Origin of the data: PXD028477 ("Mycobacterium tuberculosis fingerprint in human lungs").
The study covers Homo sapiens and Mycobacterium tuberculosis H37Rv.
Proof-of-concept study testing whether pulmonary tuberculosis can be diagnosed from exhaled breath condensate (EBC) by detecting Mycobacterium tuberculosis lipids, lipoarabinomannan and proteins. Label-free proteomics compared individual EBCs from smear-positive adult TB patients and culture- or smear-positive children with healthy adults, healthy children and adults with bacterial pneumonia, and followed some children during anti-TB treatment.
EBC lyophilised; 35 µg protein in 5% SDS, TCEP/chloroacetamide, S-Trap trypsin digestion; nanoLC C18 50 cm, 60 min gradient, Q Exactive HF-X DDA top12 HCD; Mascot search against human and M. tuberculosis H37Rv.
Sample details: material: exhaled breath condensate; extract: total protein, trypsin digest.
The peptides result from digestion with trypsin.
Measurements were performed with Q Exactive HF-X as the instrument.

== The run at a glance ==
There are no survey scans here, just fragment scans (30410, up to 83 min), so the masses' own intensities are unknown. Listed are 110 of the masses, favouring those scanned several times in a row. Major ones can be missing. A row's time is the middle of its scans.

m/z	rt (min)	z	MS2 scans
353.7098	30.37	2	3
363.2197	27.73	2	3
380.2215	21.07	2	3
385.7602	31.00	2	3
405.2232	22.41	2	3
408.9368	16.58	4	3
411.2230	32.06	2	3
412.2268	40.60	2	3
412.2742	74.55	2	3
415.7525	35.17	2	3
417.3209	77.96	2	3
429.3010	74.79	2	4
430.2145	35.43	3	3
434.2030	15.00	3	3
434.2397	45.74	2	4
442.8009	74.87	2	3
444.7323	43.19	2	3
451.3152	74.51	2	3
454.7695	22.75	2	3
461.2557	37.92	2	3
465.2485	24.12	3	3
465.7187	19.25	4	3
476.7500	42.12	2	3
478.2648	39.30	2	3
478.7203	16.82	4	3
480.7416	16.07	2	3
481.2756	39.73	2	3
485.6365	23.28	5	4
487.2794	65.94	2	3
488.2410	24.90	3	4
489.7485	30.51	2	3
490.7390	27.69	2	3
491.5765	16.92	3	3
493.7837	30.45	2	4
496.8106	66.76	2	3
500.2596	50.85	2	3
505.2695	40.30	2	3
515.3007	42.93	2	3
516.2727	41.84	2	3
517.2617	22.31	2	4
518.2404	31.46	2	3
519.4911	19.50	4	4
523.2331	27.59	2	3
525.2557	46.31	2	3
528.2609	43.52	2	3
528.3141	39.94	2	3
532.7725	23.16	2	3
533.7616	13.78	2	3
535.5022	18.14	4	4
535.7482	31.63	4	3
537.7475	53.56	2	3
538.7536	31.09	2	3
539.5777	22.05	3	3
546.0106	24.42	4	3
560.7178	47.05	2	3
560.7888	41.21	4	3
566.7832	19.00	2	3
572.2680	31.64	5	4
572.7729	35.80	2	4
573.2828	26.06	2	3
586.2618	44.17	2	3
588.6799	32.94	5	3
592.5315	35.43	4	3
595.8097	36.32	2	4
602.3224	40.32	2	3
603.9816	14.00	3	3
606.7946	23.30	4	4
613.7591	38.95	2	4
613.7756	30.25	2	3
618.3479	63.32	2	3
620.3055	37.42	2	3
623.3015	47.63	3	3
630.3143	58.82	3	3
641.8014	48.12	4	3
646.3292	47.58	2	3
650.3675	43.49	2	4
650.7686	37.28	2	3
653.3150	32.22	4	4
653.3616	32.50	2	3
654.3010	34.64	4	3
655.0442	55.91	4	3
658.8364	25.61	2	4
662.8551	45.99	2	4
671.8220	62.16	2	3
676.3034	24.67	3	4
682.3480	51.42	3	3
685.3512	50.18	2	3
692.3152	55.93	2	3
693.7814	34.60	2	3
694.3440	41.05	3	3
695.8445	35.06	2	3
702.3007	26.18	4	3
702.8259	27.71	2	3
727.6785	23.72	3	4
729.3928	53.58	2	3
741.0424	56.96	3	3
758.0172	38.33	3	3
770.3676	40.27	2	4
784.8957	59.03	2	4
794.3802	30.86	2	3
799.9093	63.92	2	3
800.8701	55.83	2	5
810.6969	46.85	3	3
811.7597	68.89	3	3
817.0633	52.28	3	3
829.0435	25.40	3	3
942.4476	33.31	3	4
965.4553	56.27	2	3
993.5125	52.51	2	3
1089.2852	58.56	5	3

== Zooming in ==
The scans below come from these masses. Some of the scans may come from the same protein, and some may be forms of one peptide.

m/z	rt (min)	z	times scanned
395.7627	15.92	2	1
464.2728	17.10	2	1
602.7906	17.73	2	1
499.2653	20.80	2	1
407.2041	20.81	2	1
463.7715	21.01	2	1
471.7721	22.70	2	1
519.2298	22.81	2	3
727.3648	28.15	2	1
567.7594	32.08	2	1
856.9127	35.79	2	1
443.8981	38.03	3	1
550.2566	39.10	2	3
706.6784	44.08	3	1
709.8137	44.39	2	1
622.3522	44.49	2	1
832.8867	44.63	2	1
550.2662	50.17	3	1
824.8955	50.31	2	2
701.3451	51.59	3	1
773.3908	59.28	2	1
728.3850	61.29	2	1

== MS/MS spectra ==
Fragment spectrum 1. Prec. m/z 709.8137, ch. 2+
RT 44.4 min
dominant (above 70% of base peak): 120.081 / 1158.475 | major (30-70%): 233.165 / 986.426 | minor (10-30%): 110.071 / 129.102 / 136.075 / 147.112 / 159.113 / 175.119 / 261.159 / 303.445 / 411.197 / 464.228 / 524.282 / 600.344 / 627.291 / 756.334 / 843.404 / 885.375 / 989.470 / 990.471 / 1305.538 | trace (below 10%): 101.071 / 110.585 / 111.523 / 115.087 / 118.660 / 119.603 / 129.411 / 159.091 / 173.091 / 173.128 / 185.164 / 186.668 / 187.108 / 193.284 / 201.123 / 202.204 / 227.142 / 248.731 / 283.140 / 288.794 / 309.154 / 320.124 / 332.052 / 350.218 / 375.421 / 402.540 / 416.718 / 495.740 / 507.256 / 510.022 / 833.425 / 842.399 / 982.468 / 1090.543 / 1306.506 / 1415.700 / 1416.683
What each peak is:
120.081  immonium F
136.075  immonium Y
175.119  y1
233.165  a2
261.159  b2
320.124  internal FGD
464.228  y4
627.291  y5
756.334  y6
885.375  y7
986.426  y8
1158.475  y10
1305.538  y11
Sequence: LFGDTEEYMTGR [confident, 99%]
Source protein: CRISPR system Cms endoribonuclease Csm3 (csm3, P9WJF9)

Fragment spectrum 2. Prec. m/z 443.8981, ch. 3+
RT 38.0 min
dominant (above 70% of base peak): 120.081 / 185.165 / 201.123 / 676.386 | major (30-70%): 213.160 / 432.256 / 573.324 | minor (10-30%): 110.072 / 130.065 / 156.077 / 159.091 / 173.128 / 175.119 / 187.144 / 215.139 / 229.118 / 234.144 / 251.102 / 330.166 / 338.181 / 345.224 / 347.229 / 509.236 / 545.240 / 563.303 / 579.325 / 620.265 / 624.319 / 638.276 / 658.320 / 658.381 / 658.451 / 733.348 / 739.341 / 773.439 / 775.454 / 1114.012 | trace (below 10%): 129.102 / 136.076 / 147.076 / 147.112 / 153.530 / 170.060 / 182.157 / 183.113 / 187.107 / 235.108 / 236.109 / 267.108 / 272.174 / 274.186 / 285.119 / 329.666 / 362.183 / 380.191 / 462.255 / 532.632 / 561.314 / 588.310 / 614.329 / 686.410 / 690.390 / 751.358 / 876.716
What each peak is:
110.072  immonium H
120.081  immonium F
175.119  y1
215.139  a2
274.186  y2
345.224  y3
362.183  b3-H2O
380.191  b3
432.256  y4
509.236  b4
561.314  y5-H2O
579.325  y5
620.265  b5-H2O
638.276  b5
733.348  b6-H2O
751.358  b6
Sequence: ELHEELFSAVR [confident, 99%]
Source protein: Nitroreductase domain-containing protein (Rv2337c, P95233)

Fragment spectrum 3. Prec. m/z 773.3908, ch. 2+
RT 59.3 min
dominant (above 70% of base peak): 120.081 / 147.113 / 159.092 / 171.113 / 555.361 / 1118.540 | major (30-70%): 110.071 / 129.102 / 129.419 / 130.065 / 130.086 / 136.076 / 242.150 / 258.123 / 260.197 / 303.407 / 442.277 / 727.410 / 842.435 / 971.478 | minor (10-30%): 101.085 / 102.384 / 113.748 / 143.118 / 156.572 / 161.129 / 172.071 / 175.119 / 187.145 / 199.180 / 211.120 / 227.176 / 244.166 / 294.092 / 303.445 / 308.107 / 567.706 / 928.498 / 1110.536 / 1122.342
What each peak is:
120.081  immonium F
143.118  a2
159.092  immonium W
171.113  b2
175.119  y1
242.150  b3
258.123  internal AW
442.277  y4
555.361  y5
727.410  y7
842.435  y8
971.478  y9
1118.540  y10
Sequence: VAAWFEDGDLPVAR [confident, 99%]
Source protein: Acyl-CoA dehydrogenase FadE7 (fadE7, P95208)

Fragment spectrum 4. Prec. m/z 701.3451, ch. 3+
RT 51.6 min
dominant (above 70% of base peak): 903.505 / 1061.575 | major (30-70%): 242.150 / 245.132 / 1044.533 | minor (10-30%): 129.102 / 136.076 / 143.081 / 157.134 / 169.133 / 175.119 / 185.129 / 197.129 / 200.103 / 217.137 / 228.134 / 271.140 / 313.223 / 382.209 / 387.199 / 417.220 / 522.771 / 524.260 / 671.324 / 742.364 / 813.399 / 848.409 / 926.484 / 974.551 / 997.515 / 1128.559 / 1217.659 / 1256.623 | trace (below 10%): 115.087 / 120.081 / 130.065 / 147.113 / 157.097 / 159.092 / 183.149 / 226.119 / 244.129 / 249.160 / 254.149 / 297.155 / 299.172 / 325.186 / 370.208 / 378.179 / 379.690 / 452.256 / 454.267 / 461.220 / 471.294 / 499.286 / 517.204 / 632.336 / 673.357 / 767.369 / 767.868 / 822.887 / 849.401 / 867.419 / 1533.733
What each peak is:
115.087  a2
120.081  immonium F
136.076  immonium Y
143.081  b2
175.119  y1
200.103  internal GAA
228.134  internal AVG
242.150  b3
271.140  internal AAQ
299.172  b4
370.208  b5
387.199  y3
524.260  y4
671.324  y5
742.364  y6
767.369  y15++
767.868  y15++ iso1
813.399  y7
822.887  y16-NH3++
926.484  y8
997.515  y9
1128.559  y10
1256.623  y12
1533.733  y15
Sequence: AAVGAAQGGYGAMALAAFHPDR [confident, 99%]
Source protein: MPT51/MPB51 antigen (mpt51, P9WQN7)

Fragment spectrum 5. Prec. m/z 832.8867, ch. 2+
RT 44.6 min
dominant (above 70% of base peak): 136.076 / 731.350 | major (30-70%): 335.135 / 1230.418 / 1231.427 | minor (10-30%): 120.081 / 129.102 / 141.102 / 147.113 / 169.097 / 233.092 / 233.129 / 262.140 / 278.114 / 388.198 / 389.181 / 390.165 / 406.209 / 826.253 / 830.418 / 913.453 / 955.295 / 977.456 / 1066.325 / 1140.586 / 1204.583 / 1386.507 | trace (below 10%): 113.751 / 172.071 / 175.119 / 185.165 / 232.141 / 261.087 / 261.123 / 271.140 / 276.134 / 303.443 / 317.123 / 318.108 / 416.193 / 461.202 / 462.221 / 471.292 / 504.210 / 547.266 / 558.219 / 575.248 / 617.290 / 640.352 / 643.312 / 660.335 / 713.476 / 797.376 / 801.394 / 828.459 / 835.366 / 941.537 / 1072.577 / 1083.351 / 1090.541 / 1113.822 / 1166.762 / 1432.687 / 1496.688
What each peak is:
136.076  immonium Y
141.102  a2
169.097  b2
175.119  y1
232.141  y2
390.165  internal PYE
461.202  b4
504.210  internal PYEN
547.266  y5
558.219  b5-NH3
575.248  b5
617.290  internal PYENL
731.350  y7
797.376  y14++
830.418  y8
835.366  b7
913.453  y9-CH4SO
977.456  y9
1090.541  y10
1140.586  y11-CH4SO
1204.583  y11
1432.687  y13-CH4SO
1496.688  y13
Sequence: APYENLM[Oxidation]VPSPSMGR [probable, 90%]
Source protein: MPT51/MPB51 antigen (mpt51, P9WQN7)

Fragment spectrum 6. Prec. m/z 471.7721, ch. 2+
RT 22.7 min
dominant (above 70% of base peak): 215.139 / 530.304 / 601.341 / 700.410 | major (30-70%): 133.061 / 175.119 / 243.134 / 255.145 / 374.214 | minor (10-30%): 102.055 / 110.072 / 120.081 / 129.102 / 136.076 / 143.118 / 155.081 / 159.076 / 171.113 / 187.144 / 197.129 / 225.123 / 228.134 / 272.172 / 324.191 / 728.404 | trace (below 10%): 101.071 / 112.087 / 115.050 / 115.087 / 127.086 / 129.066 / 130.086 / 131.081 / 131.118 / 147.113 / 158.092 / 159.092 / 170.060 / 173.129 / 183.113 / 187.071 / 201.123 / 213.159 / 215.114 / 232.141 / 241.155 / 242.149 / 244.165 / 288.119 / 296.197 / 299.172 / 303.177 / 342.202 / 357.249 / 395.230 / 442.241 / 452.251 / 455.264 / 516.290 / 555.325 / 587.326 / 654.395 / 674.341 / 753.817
What each peak is:
101.071  internal AG-CO
102.055  a1
112.087  immonium R-NH3
129.066  internal AG
143.118  internal VA-CO
158.092  y1-NH3
171.113  internal VA
175.119  y1
213.159  internal IV
215.114  y2-NH3
215.139  a2
225.123  b2-H2O
228.134  internal VAG
232.141  y2
242.149  internal VAA
243.134  b2
299.172  internal AGVA
303.177  y3
324.191  b3-H2O
342.202  b3
374.214  y4
395.230  b4-H2O
452.251  b5-H2O
530.304  y6
601.341  y7
700.410  y8
Sequence: EIVAGVAAGR [confident, 99%]
Source protein: NADH-quinone oxidoreductase subunit M (nuoM, P9WIW5)

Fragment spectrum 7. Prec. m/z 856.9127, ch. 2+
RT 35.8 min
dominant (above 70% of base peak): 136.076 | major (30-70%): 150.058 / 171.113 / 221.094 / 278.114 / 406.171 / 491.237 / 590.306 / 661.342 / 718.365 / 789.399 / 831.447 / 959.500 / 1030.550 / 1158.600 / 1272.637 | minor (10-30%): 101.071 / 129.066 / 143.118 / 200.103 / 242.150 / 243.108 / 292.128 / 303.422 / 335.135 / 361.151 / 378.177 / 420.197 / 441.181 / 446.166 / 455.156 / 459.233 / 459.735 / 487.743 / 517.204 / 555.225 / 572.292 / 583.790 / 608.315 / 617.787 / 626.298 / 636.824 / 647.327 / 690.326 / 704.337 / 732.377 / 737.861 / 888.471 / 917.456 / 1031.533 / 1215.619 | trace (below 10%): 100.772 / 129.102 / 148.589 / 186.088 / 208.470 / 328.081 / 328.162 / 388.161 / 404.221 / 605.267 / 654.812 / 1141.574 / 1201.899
What each peak is:
101.071  immonium Q
129.066  internal GA
136.076  immonium Y
143.118  a2
150.058  y1
171.113  b2
186.088  internal QG
200.103  internal AQ
221.094  y2
242.150  b3
243.108  internal QGG
278.114  y3
292.128  internal YGA
328.162  internal GAAQ
335.135  internal GGYG
406.171  internal QGGY
420.197  internal PGGHA
441.181  y4
491.237  internal PGGHAA
555.225  y6
572.292  b7-H2O
590.306  b7
608.315  b15++
636.824  b16++
661.342  b8
718.365  b17++
732.377  b9
737.861  b18-H2O++
831.447  b10
888.471  b11
959.500  b12
1030.550  b13
1141.574  b14-NH3
1158.600  b14
1215.619  b15
1272.637  b16
Sequence: GLAPGGHAAVGAAQGGYGAM [confident, 99%]
Source protein: MPT51/MPB51 antigen (mpt51, P9WQN7)

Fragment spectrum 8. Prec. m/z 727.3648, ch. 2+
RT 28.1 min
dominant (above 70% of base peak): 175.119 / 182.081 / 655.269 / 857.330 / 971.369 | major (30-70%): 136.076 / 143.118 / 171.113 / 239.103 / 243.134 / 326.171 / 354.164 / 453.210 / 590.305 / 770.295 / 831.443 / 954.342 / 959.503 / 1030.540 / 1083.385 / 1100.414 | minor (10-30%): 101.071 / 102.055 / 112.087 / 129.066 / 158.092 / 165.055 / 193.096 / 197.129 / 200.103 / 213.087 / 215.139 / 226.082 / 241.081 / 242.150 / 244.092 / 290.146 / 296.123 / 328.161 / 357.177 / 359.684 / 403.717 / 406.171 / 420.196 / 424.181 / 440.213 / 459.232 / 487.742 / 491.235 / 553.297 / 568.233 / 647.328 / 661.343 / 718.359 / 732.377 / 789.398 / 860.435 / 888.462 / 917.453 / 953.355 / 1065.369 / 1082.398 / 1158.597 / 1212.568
Against scan 7, this peptide measures about 259.10 Da lighter. The peaks in common include scan 7's b7, b8, b9, b10, b11, b12, b13 and b14. Moved by the same mass: scan 7's y4 to 182.081 (y1 here), y6 to 296.123 (y3 here).
What each peak is:
101.071  immonium Q
136.076  immonium Y
143.118  a2
171.113  b2
182.081  y1
200.103  internal GAA
239.103  y2
242.150  b3
296.123  y3
328.161  internal GAAQ
406.171  y4-H2O
420.196  internal PGGHA
424.181  y4
491.235  internal PGGHAA
590.305  b7
661.343  b8
718.359  p-H2O++
732.377  b9
831.443  b10
888.462  b11
959.503  b12
1030.540  b13
1158.597  b14
1212.568  y14
Sequence: GLAPGGHAAVGAAQGGY [confident, 99%]
Source protein: MPT51/MPB51 antigen (mpt51, P9WQN7)

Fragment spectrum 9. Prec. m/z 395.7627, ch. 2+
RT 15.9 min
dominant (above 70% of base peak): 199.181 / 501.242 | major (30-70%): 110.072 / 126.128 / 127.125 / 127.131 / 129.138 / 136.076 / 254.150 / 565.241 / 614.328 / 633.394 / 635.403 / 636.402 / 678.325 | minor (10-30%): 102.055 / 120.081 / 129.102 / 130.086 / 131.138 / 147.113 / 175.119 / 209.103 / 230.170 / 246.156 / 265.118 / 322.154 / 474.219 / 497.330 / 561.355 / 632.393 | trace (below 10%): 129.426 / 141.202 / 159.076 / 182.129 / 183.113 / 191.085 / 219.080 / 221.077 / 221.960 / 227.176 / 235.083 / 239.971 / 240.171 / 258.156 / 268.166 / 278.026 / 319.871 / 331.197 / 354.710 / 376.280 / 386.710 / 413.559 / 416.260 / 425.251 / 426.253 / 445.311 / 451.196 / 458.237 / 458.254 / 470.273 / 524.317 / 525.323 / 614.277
What each peak is: none
Sequence: no peptide assigned

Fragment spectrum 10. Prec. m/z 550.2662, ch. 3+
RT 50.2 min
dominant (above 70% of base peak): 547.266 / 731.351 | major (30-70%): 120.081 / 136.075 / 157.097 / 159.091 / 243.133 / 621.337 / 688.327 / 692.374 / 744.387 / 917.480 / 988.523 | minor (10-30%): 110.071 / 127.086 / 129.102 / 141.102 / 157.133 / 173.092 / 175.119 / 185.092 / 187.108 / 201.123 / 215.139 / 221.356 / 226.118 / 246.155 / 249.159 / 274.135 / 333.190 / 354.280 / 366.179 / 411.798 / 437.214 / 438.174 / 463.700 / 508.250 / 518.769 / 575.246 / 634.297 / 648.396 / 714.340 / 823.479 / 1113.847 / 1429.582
Against scan 5, this peptide measures about 15.98 Da lighter. Recurring here: scan 5's b5, y1, y5 and y7.
What each peak is:
136.075  immonium Y
141.102  a2
175.119  y1
274.135  y5++
366.179  y7++
547.266  y5
575.246  b5
634.297  y6
688.327  b6
731.351  y7
Sequence: APYENLMVPSPSMGR [probable, 90%]
Source protein: MPT51/MPB51 antigen (mpt51, P9WQN7)

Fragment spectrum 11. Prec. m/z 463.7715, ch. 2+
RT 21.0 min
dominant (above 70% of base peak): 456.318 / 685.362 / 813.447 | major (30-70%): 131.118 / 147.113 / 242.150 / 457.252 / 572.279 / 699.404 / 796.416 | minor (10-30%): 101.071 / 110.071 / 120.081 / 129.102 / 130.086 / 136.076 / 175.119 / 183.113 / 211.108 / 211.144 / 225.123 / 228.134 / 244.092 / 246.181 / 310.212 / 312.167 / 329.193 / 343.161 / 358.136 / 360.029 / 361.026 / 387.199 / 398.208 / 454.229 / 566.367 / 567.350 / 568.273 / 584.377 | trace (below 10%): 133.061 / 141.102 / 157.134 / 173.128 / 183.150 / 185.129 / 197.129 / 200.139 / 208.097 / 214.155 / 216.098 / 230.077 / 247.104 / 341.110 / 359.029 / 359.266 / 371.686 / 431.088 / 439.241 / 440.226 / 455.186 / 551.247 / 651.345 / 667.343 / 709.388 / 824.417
What each peak is:
101.071  immonium Q
129.102  y1-H2O
130.086  y1-NH3
147.113  y1
200.139  a2
211.108  b2-NH3
228.134  b2
246.181  y2
310.212  internal PLV
343.161  b3
358.136  internal NDQ
359.266  y3
454.229  internal DQPL
455.186  internal NDQP
456.318  y4
551.247  b5-NH3
567.350  y5-NH3
568.273  b5
584.377  y5
699.404  y6
796.416  y7-NH3
813.447  y7
Sequence: INDQPLVK [probable, 90%]
Source protein: Probable membrane protein (Rv0686, I6XVZ6)

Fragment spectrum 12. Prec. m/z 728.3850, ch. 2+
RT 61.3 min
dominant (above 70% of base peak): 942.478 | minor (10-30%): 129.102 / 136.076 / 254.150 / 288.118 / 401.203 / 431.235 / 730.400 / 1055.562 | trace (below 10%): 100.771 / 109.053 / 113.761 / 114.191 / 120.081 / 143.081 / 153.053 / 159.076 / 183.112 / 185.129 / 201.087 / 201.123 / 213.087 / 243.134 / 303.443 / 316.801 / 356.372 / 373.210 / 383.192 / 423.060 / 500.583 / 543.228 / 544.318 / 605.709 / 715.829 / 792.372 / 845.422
What each peak is:
143.081  internal AA
159.076  internal SA
183.112  b2-H2O
185.129  internal LA
201.087  internal AE
201.123  b2
213.087  internal PD
243.134  internal EL
254.150  b3-H2O
288.118  internal SAE
373.210  a4
383.192  b4-H2O
401.203  b4
431.235  y4
544.318  y5
730.400  y6
845.422  y7
942.478  y8
1055.562  y9
Sequence: LSAELPDWLAANR [confident, 99%]
Source protein: MPT51/MPB51 antigen (mpt51, P9WQN7)

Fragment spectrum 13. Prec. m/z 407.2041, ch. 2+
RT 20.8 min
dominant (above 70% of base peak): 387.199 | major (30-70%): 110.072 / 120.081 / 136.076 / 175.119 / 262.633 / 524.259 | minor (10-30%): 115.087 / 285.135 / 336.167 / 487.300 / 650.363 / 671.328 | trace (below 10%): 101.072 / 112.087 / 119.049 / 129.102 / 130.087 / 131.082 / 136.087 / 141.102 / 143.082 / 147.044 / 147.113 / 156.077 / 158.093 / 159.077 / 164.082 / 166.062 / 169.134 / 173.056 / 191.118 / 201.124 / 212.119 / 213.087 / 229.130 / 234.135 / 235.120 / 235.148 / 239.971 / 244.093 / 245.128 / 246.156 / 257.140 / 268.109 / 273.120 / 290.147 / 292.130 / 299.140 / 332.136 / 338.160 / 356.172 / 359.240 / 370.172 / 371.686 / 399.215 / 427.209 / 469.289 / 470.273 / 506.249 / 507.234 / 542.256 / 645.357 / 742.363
Against scan 4, this peptide measures about 1288.62 Da lighter. Recurring here: scan 4's b2, y1, y3, y5 and y6.
What each peak is:
110.072  immonium H
112.087  immonium R-NH3
115.087  a2
120.081  immonium F
143.082  b2
158.093  y1-NH3
175.119  y1
213.087  internal PD
235.120  internal HP
257.140  internal FH-CO
262.633  b5++
273.120  y2-NH3
285.135  internal FH
290.147  b3
336.167  y5++
356.172  internal AFH
370.172  y3-NH3
371.686  y6++
387.199  y3
399.215  a4
427.209  b4
506.249  b5-H2O
507.234  y4-NH3
524.259  b5
671.328  y5
742.363  y6
Sequence: AAFHPDR [confident, 99%]
Source protein: MPT51/MPB51 antigen (mpt51, P9WQN7)

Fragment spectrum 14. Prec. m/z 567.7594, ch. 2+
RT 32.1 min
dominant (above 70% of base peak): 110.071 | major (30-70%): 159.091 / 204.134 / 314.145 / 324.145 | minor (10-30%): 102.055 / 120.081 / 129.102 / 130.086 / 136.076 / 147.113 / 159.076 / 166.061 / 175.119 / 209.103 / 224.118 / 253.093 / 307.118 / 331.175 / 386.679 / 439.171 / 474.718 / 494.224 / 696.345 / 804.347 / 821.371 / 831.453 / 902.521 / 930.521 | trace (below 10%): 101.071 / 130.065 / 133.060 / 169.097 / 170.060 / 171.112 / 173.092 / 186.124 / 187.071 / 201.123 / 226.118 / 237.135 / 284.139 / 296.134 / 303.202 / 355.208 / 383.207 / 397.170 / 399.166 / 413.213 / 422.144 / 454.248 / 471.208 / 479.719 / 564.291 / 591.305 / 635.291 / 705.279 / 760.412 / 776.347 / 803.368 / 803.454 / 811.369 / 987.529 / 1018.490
What each peak is:
110.071  immonium H
159.076  y2-H2O
159.091  immonium W
296.134  y3-H2O
314.145  y3
324.145  b2
383.207  internal PWV
399.166  internal DPW
413.213  y4
439.171  b3
474.718  y8++
479.719  b7++
591.305  internal PWVHA
696.345  y6
811.369  y7
821.371  b6
Sequence: WHDPWVHAS [confident, 99%]
Source protein: MPT51/MPB51 antigen (mpt51, P9WQN7)

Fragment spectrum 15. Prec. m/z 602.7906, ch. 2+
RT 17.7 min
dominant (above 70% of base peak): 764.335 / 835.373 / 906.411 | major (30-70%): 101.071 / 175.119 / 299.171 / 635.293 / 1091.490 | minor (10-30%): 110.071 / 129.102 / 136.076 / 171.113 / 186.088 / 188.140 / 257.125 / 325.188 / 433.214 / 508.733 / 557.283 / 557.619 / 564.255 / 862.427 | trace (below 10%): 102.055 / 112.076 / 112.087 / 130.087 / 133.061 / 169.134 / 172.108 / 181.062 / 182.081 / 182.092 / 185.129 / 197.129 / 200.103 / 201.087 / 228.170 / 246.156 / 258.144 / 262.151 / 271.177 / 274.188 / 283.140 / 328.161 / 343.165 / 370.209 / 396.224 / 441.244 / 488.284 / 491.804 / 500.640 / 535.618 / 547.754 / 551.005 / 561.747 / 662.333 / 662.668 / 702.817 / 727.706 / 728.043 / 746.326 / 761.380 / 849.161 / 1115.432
What each peak is:
101.071  immonium Q
102.055  immonium E
112.087  immonium R-NH3
171.113  b2
172.108  internal QA-CO
175.119  y1
186.088  internal GQ
200.103  internal QA
201.087  internal AE
257.125  internal GQA
262.151  y2
271.177  a3
299.171  b3
328.161  internal GQAA
370.209  b4
433.214  y4
441.244  b5
508.733  y10-H2O++
564.255  y5
635.293  y6
746.326  y7-H2O
764.335  y7
835.373  y8
906.411  y9
1091.490  y11
Sequence: IGQAAEAMGNSR [confident, 99%]
Source protein: MPT51/MPB51 antigen (mpt51, P9WQN7)

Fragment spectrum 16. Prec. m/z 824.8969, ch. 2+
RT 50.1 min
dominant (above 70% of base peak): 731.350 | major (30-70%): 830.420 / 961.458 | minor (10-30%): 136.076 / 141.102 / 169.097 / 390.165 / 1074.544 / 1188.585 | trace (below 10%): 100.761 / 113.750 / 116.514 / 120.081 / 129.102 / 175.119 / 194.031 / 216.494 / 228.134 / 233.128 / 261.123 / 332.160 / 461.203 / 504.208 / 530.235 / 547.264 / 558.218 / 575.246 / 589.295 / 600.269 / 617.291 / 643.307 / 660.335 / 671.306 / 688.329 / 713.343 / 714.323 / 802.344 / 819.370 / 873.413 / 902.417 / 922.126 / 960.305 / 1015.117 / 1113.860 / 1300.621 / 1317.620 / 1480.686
The same neutral mass as scan 10, in a different charge state and at about the same time. The peaks in common include scan 10's b5, b6, y1, y5 and y7.
What each peak is:
136.076  immonium Y
141.102  a2
169.097  b2
175.119  y1
228.134  internal NL
233.128  internal PY-CO
261.123  internal PY
332.160  b3
390.165  internal PYE
461.203  b4
504.208  internal PYEN
530.235  y5-NH3
547.264  y5
558.218  b5-NH3
575.246  b5
617.291  internal PYENL
660.335  a6
671.306  b6-NH3
688.329  b6
713.343  y7-H2O
714.323  y7-NH3
731.350  y7
802.344  b7-NH3
819.370  b7
830.420  y8
961.458  y9
1074.544  y10
1188.585  y11
1317.620  y12
1480.686  y13
Sequence: APYENLMVPSPSMGR [confident, 99%]
Source protein: MPT51/MPB51 antigen (mpt51, P9WQN7)

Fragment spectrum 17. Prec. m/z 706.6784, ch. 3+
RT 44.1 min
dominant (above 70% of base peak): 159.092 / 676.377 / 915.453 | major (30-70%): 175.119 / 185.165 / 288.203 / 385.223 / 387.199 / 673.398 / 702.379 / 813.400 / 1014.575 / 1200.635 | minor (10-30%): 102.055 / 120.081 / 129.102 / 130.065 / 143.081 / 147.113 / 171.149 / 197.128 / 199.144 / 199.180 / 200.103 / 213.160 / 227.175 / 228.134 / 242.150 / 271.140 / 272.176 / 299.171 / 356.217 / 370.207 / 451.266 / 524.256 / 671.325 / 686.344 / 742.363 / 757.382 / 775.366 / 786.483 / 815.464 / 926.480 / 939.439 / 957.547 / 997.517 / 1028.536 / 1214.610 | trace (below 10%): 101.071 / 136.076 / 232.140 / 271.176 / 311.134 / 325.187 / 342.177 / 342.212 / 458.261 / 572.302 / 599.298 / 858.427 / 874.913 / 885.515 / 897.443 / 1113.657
Against scan 4, the neutral mass is about 16.00 Da heavier. Recurring here: scan 4's y1, y3, y4, y5, y6, y7, y8 and y9. Shifted by that mass, divided by the ion's charge: that scan's y15++ to 775.366.
What each peak is:
101.071  immonium Q
120.081  immonium F
136.076  immonium Y
143.081  b2
175.119  y1
200.103  internal GAA
228.134  internal AVG
242.150  b3
271.140  internal AAQ
271.176  a4
299.171  b4
342.212  a5
370.207  b5
387.199  y3
524.256  y4
599.298  y11-H2O++
671.325  y5
742.363  y6
775.366  y15++
813.400  y7
874.913  y17++
926.480  y8
997.517  y9
Sequence: AAVGAAQGGYGAM[Oxidation]ALAAFHPDR [confident, 99%]
Source protein: MPT51/MPB51 antigen (mpt51, P9WQN7)

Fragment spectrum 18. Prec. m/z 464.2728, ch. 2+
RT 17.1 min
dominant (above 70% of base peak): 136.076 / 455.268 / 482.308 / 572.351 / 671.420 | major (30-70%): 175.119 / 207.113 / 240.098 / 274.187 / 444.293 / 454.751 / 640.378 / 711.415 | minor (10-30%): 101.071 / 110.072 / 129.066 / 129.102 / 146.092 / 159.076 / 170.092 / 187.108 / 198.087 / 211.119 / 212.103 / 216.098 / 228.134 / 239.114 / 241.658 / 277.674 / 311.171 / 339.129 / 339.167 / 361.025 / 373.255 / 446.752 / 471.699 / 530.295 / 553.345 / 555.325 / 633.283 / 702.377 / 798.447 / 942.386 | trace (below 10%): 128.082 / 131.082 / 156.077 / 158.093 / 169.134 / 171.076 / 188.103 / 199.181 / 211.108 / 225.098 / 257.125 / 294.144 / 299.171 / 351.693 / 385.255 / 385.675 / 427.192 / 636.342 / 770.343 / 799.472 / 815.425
What each peak is:
101.071  a1
158.093  y1-NH3
175.119  y1
228.134  internal QV
239.114  b2-H2O
240.098  b2-NH3
257.125  b2
274.187  y2
299.171  internal VQA
339.167  b3-NH3
373.255  y3
444.293  y4
455.268  p-H2O++
555.325  y5-NH3
572.351  y5
636.342  b6-H2O
671.420  y6
799.472  y7
Sequence: QQVQAVVR [confident, 99%]
Source protein: Probable membrane protein (Rv0686, I6XVZ6)
Probable co-eluting peptide: QSASAPPLR (2+), giving b2 216.098, y3 385.255, y4 482.308, y5 553.345, y6 640.378, y7 711.415, y8 798.447

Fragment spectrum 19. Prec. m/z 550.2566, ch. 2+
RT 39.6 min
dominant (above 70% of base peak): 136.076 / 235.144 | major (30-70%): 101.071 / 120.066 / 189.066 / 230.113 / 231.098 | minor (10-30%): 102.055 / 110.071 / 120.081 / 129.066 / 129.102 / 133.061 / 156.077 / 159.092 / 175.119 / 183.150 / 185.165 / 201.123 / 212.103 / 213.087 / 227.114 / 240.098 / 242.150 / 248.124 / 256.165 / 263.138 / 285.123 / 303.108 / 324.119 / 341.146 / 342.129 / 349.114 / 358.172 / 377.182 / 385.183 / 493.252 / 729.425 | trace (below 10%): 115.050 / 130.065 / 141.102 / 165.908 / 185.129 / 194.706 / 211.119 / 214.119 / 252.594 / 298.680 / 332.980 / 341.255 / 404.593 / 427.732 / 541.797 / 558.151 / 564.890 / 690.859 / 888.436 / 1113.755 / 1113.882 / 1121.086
What each peak is: none
Sequence: unassigned

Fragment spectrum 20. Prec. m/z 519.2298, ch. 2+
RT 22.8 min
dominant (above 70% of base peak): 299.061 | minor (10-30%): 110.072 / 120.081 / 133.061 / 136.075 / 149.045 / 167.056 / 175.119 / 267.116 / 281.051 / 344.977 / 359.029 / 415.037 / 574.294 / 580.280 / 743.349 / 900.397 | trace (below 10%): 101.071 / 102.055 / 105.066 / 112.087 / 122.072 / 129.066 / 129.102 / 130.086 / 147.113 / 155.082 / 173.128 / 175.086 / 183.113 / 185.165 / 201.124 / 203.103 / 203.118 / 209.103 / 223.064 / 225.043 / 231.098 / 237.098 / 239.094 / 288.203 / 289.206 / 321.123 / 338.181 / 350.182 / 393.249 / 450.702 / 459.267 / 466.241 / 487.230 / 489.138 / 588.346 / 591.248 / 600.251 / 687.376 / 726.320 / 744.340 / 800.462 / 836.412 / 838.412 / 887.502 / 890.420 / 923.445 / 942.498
What each peak is:
101.071  immonium Q
112.087  immonium R-NH3
120.081  immonium F
136.075  immonium Y
175.119  y1
267.116  a2
338.181  y2
466.241  y3
487.230  p-CH4SO++
580.280  y4
726.320  y5-NH3
743.349  y5
890.420  y6
Sequence: M[Oxidation]FYNQYR [confident, 99%]
Source protein: MPT51/MPB51 antigen (mpt51, P9WQN7)

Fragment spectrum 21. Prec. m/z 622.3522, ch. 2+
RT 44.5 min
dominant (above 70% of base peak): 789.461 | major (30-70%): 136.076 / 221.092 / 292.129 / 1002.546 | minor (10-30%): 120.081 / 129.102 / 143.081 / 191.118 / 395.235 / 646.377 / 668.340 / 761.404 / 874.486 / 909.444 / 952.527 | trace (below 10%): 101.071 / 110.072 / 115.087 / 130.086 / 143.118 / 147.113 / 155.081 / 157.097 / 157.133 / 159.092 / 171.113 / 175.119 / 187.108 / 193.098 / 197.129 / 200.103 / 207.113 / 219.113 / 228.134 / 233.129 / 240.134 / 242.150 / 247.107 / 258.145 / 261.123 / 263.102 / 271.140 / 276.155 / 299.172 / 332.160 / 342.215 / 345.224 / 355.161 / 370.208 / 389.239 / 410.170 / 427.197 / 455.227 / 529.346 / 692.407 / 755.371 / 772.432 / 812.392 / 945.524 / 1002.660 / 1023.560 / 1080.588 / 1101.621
What each peak is:
115.087  a2
129.102  y1-H2O
130.086  y1-NH3
143.081  b2
147.113  y1
228.134  internal AVG
242.150  b3
258.145  y2-H2O
276.155  y2
299.172  b4
342.215  a5
370.208  b5
389.239  y3
646.377  y6
761.404  y7
874.486  y8
945.524  y9
1002.546  y10
1101.621  y11
Sequence: AAVGALDGSLLEK [probable, 90%]
Source protein: CRISPR system Cms endoribonuclease Csm3 (csm3, P9WJF9)
Probable co-eluting peptide: YGAYPYAIAVR (2+), giving y1 175.119, b2 221.092, b3 292.129, y3 345.224, y5 529.346, y6 692.407, y7 789.461, y8 952.527, y9 1023.560, y10 1080.588

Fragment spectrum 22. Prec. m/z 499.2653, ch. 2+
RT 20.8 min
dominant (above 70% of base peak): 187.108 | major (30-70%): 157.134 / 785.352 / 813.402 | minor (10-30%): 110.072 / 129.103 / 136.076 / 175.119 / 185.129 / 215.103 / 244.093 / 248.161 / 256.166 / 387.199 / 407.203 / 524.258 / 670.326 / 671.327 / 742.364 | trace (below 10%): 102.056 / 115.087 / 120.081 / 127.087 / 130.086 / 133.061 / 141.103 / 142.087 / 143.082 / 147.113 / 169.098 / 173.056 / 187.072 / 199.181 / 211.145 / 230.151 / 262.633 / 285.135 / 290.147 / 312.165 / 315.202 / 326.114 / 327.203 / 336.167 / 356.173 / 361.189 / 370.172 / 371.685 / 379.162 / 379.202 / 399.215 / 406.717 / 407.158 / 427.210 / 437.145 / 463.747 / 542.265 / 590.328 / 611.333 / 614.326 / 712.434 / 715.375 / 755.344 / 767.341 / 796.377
Relative to scan 13, this peptide measures about 184.12 Da heavier. Shared peaks include that scan's y1, y3, y5, y5++, y6 and y6++. Moved by the same mass: scan 13's b2 to 327.203 (b4 here), b4 to 611.333 (b6 here).
What each peak is:
110.072  immonium H
115.087  internal AA-CO
120.081  immonium F
143.082  internal AA
157.134  a2
175.119  y1
185.129  b2
256.166  b3
262.633  y4++
285.135  internal FH
290.147  y2
327.203  b4
336.167  y5++
356.173  internal AFH
370.172  y3-NH3
371.685  y6++
387.199  y3
407.203  y7++
427.210  internal AAFH
463.747  y8++
524.258  y4
611.333  b6
671.327  y5
742.364  y6
796.377  y7-NH3
813.402  y7
Sequence: ALAAFHPDR [confident, 99%]
Source protein: MPT51/MPB51 antigen (mpt51, P9WQN7)

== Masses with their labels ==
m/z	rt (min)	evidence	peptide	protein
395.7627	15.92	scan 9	no label	-
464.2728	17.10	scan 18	QQVQAVVR	Probable membrane protein (I6XVZ6)
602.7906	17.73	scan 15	IGQAAEAMGNSR	mpt51
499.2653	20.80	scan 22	ALAAFHPDR	mpt51
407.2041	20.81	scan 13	AAFHPDR	mpt51
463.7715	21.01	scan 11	INDQPLVK	Probable membrane protein (I6XVZ6)
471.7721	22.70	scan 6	EIVAGVAAGR	nuoM
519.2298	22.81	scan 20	M[Oxidation]FYNQYR	mpt51
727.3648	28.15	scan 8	GLAPGGHAAVGAAQGGY	mpt51
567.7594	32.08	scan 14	WHDPWVHAS	mpt51
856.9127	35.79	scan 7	GLAPGGHAAVGAAQGGYGAM	mpt51
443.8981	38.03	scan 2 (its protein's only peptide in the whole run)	ELHEELFSAVR	Nitroreductase domain-containing protein (P95233) (rests on one peptide)
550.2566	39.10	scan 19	no label	-
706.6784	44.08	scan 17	AAVGAAQGGYGAM[Oxidation]ALAAFHPDR	mpt51
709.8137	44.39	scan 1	LFGDTEEYMTGR	csm3
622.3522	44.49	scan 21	AAVGALDGSLLEK	csm3
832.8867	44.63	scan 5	APYENLM[Oxidation]VPSPSMGR	mpt51
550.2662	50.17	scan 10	APYENLMVPSPSMGR	mpt51
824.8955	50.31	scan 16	APYENLMVPSPSMGR	mpt51
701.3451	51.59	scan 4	AAVGAAQGGYGAMALAAFHPDR	mpt51
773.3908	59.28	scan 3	VAAWFEDGDLPVAR	fadE7
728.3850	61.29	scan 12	LSAELPDWLAANR	mpt51

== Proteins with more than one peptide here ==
- Scans 1 and 21: 2 peptides of CRISPR system Cms endoribonuclease Csm3 (csm3, P9WJF9). These scans cover residues 87-98 and 216-228 of its 236 residues.
- Scans 4, 5, 7, 8, 10, 12, 13, 14, 15, 16, 17, 20 and 22: 10 peptides of MPT51/MPB51 antigen (mpt51, P9WQN7). These scans cover residues 34-48, 120-161, 209-217 and 243-261 of its 299 residues.
- Scans 11 and 18: 2 peptides of Probable membrane protein (Rv0686, I6XVZ6). These scans cover residues 92-99 and 208-215 of its 265 residues.